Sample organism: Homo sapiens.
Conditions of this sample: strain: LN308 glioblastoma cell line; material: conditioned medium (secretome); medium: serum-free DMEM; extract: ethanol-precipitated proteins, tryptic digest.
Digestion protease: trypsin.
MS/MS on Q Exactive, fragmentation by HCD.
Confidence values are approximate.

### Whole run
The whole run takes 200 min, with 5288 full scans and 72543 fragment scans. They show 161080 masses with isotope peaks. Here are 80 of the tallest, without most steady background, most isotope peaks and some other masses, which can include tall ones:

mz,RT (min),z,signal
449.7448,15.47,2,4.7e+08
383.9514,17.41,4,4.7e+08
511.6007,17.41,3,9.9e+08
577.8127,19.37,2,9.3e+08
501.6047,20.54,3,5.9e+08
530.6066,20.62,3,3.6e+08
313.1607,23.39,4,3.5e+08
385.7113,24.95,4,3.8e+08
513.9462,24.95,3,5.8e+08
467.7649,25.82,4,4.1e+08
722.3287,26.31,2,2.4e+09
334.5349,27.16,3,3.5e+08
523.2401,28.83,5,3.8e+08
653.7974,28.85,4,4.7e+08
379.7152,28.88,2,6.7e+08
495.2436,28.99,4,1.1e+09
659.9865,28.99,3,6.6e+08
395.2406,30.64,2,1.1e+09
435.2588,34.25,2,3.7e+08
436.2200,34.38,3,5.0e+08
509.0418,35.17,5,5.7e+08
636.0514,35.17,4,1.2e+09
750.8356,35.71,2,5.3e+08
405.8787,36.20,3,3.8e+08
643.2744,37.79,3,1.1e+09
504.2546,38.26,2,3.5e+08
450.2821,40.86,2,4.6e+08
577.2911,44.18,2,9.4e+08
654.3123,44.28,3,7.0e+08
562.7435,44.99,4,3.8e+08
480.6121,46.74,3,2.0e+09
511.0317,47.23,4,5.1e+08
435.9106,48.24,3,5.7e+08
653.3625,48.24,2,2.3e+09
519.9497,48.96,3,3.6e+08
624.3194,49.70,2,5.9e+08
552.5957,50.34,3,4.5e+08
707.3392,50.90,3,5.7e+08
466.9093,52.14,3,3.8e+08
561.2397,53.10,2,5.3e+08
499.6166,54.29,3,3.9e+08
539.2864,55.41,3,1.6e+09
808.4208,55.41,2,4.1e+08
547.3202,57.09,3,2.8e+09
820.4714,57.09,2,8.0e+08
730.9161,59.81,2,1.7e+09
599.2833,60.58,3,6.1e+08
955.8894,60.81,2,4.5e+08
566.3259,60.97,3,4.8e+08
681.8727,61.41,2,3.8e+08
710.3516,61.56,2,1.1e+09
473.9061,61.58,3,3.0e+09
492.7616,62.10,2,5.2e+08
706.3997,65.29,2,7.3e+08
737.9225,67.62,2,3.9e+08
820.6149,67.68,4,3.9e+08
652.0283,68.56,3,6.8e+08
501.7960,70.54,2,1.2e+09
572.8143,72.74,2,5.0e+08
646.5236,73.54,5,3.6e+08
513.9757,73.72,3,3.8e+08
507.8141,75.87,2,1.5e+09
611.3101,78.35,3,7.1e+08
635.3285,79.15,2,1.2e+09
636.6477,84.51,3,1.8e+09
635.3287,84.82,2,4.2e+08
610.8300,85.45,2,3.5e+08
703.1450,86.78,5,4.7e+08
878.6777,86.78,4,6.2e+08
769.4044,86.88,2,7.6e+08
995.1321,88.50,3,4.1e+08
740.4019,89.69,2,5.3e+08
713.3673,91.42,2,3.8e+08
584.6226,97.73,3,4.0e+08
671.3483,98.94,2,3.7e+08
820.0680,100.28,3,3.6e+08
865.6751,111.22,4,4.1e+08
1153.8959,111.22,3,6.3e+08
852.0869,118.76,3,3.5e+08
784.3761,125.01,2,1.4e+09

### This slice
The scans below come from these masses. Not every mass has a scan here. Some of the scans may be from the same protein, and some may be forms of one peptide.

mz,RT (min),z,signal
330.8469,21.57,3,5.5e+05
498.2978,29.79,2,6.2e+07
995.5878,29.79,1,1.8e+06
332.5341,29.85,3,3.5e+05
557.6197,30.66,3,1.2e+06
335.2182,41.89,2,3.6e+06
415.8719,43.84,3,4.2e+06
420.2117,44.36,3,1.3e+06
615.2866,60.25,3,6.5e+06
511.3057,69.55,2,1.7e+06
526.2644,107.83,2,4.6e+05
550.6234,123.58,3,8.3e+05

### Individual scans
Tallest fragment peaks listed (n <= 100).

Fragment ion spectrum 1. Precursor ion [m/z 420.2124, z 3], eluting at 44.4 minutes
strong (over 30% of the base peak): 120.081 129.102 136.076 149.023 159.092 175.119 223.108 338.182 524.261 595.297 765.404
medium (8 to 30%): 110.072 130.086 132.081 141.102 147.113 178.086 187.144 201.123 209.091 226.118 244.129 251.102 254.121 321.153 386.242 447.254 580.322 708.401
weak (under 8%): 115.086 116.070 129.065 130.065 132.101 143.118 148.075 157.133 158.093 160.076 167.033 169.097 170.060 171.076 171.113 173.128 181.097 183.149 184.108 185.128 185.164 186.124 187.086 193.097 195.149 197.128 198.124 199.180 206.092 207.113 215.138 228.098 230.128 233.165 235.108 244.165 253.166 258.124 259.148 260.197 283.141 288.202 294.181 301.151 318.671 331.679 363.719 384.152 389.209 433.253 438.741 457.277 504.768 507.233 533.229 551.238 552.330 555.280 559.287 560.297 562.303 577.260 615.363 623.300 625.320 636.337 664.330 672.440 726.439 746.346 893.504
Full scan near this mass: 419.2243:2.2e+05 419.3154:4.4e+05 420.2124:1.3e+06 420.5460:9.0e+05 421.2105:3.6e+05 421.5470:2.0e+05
Fragment assignments:
175.12,y1
338.18,y2
524.26,y3
595.30,y4
765.40,y6
893.50,y7
447.25,y7++
504.77,y8++
251.10,b2
664.33,b6
158.09,y1-NH3
321.15,y2-NH3
507.23,y3-NH3
254.12,y3-NH3++
438.74,y7-NH3++
223.11,a2
636.34,a6
143.12,internal GL-CO
157.13,internal LA-CO
171.11,internal GL
185.13,internal LA
186.12,internal KG
230.13,internal AW-CO
244.13,internal DK
258.12,internal AW
301.15,internal DKG
136.08,immonium Y
159.09,immonium W
Candidate peptides:
1. SYDKGLAWYR - 99%

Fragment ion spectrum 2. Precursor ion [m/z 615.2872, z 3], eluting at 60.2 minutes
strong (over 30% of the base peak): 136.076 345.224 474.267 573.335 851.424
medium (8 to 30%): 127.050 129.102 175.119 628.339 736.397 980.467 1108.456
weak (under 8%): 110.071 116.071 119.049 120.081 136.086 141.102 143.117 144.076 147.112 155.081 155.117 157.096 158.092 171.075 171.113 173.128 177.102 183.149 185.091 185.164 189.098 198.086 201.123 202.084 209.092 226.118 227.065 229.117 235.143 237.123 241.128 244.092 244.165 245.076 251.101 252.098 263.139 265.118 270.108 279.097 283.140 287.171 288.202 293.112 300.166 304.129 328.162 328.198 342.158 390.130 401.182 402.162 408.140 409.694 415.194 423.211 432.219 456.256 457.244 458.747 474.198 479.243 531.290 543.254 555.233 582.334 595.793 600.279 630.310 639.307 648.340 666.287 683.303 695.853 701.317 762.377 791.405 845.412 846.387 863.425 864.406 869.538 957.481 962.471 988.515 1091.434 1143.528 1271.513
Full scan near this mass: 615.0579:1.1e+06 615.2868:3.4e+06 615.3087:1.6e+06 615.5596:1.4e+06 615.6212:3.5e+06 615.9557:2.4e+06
Fragment assignments:
175.12,y1
288.20,y2
345.22,y3
474.27,y4
573.34,y5
287.17,y5++
736.40,y6
851.42,y7
980.47,y8
1143.53,y9
300.17,b2
415.19,b3
543.25,b4
600.28,b5
701.32,b6
1108.46,b9
1271.51,b10
158.09,y1-NH3
328.20,y3-NH3
456.26,y4-H2O
457.24,y4-NH3
283.14,b2-NH3
683.30,b6-H2O
342.16,b6-H2O++
1091.43,b9-NH3
144.08,a1
143.12,internal GL-CO
171.11,internal GL
201.12,internal VE-CO
227.07,internal ED-H2O
229.12,internal VE
235.14,internal YV-CO
237.12,internal TY-CO
244.09,internal DQ
245.08,internal ED
251.10,internal DY-CO
263.14,internal YV
265.12,internal TY
279.10,internal DY
293.11,internal YE
390.13,internal YED-H2O
402.16,internal DQGT
408.14,internal YED
136.08,immonium Y
Candidate peptides:
1. [+57.0215]-NKDQGTYEDYVEGLR - 55%
2. NK[+57.0215]DQGTYEDYVEGLR - 20%
Positional isomers that this scan does not fully resolve.

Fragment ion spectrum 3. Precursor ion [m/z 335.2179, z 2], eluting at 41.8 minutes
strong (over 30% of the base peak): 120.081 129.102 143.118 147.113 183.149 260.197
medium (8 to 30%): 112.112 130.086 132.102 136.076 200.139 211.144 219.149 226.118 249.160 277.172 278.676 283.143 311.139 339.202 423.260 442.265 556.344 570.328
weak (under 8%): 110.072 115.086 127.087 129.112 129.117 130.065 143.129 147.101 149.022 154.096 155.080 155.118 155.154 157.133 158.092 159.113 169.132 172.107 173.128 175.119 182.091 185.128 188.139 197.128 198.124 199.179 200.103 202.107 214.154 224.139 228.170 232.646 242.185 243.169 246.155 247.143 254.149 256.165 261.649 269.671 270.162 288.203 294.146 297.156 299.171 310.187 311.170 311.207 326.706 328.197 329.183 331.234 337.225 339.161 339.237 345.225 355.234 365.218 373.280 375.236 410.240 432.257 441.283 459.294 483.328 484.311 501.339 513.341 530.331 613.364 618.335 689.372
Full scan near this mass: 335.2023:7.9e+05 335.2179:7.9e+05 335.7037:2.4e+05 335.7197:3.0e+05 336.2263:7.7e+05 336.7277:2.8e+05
Fragment assignments:
147.11,y1
260.20,y2
373.28,y3
226.12,b3
297.16,b4
410.24,b5
129.10,y1-H2O
130.09,y1-NH3
242.19,y2-H2O
243.17,y2-NH3
198.12,a3
326.71,prec-NH3++
Candidate peptides:
1. AGPALLK - 60%
2. APGALLK - 25%
The order of two neighbouring residues is in doubt.

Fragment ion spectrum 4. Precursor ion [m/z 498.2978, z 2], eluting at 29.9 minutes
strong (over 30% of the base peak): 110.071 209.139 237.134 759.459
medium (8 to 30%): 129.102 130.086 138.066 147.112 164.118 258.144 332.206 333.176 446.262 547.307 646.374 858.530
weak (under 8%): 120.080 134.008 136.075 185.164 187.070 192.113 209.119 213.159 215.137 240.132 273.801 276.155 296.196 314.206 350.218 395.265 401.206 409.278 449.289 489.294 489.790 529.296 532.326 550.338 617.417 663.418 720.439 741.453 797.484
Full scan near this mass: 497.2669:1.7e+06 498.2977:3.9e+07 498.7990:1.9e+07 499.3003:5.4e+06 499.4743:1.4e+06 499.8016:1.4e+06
Fragment assignments:
147.11,y1
276.16,y2
333.18,y3
446.26,y4
547.31,y5
646.37,y6
759.46,y7
858.53,y8
237.13,b2
350.22,b3
449.29,b4
550.34,b5
663.42,b6
720.44,b7
129.10,y1-H2O
130.09,y1-NH3
258.14,y2-H2O
529.30,y5-H2O
741.45,y7-H2O
332.21,b3-H2O
532.33,b5-H2O
209.14,a2
489.29,prec-H2O++
185.16,internal VL-CO
187.07,internal GE
213.16,internal VL
215.14,internal TL
296.20,internal LVT-H2O
314.21,internal LVT
401.21,internal TLGE
110.07,immonium H
Candidate peptides:
1. HVLVTLGEK - 99%

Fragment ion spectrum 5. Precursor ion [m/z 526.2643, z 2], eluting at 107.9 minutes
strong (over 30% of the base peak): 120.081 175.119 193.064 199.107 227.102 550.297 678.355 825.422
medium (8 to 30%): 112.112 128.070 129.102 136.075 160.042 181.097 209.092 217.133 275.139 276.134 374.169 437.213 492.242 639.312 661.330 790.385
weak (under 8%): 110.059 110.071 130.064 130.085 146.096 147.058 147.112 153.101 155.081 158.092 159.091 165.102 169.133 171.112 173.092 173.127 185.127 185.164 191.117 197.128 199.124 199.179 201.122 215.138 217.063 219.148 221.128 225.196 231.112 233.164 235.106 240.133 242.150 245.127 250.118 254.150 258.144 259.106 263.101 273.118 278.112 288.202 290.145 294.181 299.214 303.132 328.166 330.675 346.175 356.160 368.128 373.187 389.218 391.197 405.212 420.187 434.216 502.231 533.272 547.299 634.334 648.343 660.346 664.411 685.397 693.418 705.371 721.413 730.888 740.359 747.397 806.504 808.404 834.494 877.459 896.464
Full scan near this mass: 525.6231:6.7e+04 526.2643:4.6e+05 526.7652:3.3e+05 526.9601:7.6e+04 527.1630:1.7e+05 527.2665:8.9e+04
Fragment assignments:
175.12,y1
290.15,y2
437.21,y3
550.30,y4
678.36,y5
825.42,y6
896.46,y7
227.10,b2
374.17,b3
502.23,b4
158.09,y1-NH3
273.12,y2-NH3
420.19,y3-NH3
533.27,y4-NH3
660.35,y5-H2O
661.33,y5-NH3
330.68,y5-H2O++
808.40,y6-NH3
209.09,b2-H2O
356.16,b3-H2O
128.07,a1
199.11,a2
346.18,a3
235.11,internal FD-CO
242.15,internal QL
263.10,internal FD
276.13,internal FQ
389.22,internal FQL
120.08,immonium F
Candidate peptides:
1. [+26.0157]-EAFQLFDR - 85%

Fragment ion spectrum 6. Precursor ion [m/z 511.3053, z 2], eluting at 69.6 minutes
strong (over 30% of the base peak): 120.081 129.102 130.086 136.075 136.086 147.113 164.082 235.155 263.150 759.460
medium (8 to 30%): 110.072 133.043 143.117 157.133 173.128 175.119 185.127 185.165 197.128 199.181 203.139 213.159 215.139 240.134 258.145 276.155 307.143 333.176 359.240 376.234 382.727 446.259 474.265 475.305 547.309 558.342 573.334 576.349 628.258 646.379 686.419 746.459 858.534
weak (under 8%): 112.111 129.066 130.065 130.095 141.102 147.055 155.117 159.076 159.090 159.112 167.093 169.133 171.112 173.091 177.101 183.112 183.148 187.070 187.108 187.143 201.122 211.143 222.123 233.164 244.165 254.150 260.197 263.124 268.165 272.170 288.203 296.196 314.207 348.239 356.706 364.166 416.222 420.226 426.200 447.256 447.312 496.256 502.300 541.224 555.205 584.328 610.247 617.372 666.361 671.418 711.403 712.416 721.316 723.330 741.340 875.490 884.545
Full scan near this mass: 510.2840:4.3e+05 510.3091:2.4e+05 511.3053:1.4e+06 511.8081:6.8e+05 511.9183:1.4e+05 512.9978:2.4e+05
Compared with scan 4, the neutral mass is about 26.01 Da heavier. The peaks in common include that scan's y1, y2, y3, y4, y5, y6, y7 and y8. Shifted by that mass: scan 4's b2 to 263.15, b3 to 376.23, b4 to 475.31, b5 to 576.35, b7 to 746.46.
Fragment assignments:
147.11,y1
276.16,y2
333.18,y3
446.26,y4
547.31,y5
646.38,y6
759.46,y7
858.53,y8
164.08,b1
263.15,b2
376.23,b3
475.31,b4
576.35,b5
746.46,b7
875.49,b8
129.10,y1-H2O
130.09,y1-NH3
258.15,y2-H2O
558.34,b5-H2O
671.42,b6-H2O
136.09,a1
235.16,a2
348.24,a3
502.30,prec-H2O++
143.12,internal LG-CO
159.08,internal GE-CO
171.11,internal LG
173.13,internal VT-CO
183.11,internal VT-H2O
185.17,internal VL-CO
187.07,internal GE
187.14,internal TL-CO
197.13,internal TL-H2O
201.12,internal VT
213.16,internal VL
215.14,internal TL
296.20,internal LVT-H2O
314.21,internal LVT
110.07,immonium H
Candidate peptides:
1. [+26.0157]-HVLVTLGEK - 85%

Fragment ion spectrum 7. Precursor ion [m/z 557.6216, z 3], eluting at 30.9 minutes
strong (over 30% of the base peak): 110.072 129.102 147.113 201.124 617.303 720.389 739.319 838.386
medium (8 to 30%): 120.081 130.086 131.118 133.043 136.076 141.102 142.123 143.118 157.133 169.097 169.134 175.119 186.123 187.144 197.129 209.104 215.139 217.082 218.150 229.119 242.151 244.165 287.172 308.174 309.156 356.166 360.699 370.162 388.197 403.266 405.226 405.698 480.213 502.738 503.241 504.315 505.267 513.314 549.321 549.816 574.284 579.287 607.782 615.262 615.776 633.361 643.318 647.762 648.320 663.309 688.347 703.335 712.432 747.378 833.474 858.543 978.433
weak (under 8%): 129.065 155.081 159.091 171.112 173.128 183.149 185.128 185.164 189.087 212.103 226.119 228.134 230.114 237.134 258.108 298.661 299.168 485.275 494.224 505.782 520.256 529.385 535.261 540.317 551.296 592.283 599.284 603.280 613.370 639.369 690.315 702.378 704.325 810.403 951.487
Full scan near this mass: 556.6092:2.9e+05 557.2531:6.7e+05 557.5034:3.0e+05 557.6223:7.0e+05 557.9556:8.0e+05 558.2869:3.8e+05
Fragment assignments:
147.11,y1
218.15,y2
403.27,y4
504.32,y5
633.36,y6
720.39,y7
360.70,y7++
833.47,y8
229.12,b2
480.21,b4
579.29,b5
739.32,b6
370.16,b6++
838.39,b7
951.49,b8
663.31,b12++
129.10,y1-H2O
130.09,y1-NH3
308.17,y6-H2O++
702.38,y7-H2O
201.12,a2
551.30,a5
287.17,internal TGK
110.07,immonium H
133.04,immonium C(cam)
Candidate peptides:
1. DLNHVC[+57.0215]VISETGKAK - 99%

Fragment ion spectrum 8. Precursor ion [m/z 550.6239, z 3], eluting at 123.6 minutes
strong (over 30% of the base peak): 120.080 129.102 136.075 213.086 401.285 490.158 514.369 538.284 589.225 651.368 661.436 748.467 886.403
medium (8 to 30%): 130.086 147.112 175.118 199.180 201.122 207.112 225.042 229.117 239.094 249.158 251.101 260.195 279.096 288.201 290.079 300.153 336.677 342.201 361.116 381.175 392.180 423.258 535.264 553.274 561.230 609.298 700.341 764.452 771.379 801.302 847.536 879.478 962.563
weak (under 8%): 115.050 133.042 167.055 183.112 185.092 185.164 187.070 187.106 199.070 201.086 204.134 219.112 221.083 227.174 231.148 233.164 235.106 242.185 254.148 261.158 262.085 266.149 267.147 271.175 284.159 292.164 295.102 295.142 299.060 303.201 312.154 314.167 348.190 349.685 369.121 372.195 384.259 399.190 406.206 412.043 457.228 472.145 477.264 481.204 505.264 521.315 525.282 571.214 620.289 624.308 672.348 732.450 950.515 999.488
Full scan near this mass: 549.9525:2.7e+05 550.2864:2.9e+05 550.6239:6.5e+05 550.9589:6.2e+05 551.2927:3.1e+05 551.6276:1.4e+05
Fragment assignments:
147.11,y1
260.20,y2
423.26,y3
538.28,y4
651.37,y5
764.45,y6
879.48,y7
950.52,y8
115.05,b2
406.21,b4
553.27,b5
700.34,b6
771.38,b7
886.40,b8
999.49,b9
129.10,y1-H2O
130.09,y1-NH3
242.19,y2-H2O
535.26,b5-H2O
525.28,a5
672.35,a6
300.15,internal ADL
342.20,internal DLL
392.18,internal LDY
457.23,internal DLLD
481.20,internal FFAD
505.26,internal LLDY
120.08,immonium F
136.08,immonium Y
Candidate peptides:
1. GGYKFFADLLDYIK - 99%

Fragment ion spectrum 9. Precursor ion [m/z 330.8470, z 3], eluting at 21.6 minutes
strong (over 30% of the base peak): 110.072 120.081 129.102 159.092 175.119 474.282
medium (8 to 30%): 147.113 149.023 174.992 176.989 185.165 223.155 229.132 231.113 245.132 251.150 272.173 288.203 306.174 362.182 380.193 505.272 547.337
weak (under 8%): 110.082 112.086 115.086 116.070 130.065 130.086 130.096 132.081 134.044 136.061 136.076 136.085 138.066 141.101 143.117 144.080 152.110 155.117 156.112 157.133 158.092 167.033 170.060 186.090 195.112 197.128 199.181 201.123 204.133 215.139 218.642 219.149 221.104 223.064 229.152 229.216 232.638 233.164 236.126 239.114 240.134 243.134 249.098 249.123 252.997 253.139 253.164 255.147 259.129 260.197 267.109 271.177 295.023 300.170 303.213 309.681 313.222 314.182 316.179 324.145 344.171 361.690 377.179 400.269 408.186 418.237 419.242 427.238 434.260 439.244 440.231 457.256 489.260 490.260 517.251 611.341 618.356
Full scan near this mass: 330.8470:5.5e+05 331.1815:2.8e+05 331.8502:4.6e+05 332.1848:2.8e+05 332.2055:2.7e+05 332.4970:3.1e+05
Fragment assignments:
175.12,y1
288.20,y2
474.28,y3
611.34,y4
306.17,y4++
427.24,y6++
251.15,b2
380.19,b3
517.25,b4
259.13,b4++
158.09,y1-NH3
271.18,y2-NH3
457.26,y3-NH3
229.13,y3-NH3++
361.69,y5-H2O++
362.18,b3-H2O
223.16,a2
489.26,a4
215.14,internal LE-CO
239.11,internal EH-CO
243.13,internal LE
249.10,internal EH-H2O
267.11,internal EH
300.17,internal WL
324.15,internal HW
110.07,immonium H
112.09,immonium R-NH3
159.09,immonium W
Candidate peptides:
1. HLEHWLR - 99%

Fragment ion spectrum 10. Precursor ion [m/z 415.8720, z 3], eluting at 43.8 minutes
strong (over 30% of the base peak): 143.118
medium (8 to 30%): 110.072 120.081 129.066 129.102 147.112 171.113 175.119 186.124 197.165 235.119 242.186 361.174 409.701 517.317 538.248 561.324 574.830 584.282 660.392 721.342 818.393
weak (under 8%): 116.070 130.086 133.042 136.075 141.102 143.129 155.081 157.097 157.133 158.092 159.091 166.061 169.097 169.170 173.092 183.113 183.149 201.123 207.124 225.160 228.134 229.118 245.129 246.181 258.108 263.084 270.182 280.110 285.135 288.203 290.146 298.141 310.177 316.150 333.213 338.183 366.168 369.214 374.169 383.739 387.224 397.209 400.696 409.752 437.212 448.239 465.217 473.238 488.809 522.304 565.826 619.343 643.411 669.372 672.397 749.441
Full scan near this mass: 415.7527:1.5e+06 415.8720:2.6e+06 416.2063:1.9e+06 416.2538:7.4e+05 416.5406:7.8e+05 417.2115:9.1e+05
Fragment assignments:
175.12,y1
290.15,y2
437.21,y3
584.28,y4
721.34,y5
361.17,y5++
818.39,y6
409.70,y6++
538.25,y9++
171.11,b2
228.13,b3
158.09,y1-NH3
400.70,y6-H2O++
465.22,y7-H2O++
143.12,a2
129.07,internal GA
129.10,internal VG-CO
157.10,internal VG
207.12,internal PH-CO
235.12,internal PH
258.11,internal GAE
285.14,internal HF
298.14,internal AEP
110.07,immonium H
120.08,immonium F
Candidate peptides:
1. AVGAEPHFFDR - 99%

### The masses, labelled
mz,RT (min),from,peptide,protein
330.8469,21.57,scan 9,HLEHWLR,HS3ST3A1 (or a close relative)
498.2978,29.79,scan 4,HVLVTLGEK,MYL6
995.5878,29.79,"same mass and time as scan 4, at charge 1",HVLVTLGEK,MYL6
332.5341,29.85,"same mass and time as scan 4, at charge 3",HVLVTLGEK,MYL6
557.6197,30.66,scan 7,DLNHVC[+57.0215]VISETGKAK,HPRT1
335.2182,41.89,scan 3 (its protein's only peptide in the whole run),AGPALLK (uncertain),"FBXW9, if the peptide is right (rests on one peptide)"
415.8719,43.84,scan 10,AVGAEPHFFDR,HS3ST3A1 (or a close relative)
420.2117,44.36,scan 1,SYDKGLAWYR,HS3ST3A1 (or a close relative)
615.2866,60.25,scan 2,[+57.0215]-NKDQGTYEDYVEGLR (uncertain),"MYL6, if the peptide is right"
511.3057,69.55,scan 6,[+26.0157]-HVLVTLGEK,MYL6
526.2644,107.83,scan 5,[+26.0157]-EAFQLFDR,MYL6
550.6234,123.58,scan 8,GGYKFFADLLDYIK,HPRT1

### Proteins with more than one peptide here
- Scans 1, 9 and 10: 3 peptides of Heparan sulfate glucosamine 3-O-sulfotransferase 3A1 (HS3ST3A1, Q9Y663). These scans cover residues 180-200 and 294-300 of its 406 residues. Each could also come from a close relative.
- Scans 4, 5 and 6: 2 peptides of Myosin light polypeptide 6 (MYL6, P60660). These scans cover residues 14-21 and 111-119 of its 151 residues. Scan 2 may belong here too.
- Scans 7 and 8: 2 peptides of Hypoxanthine-guanine phosphoribosyltransferase (HPRT1, P00492). These scans cover residues 70-83 and 201-215 of its 218 residues.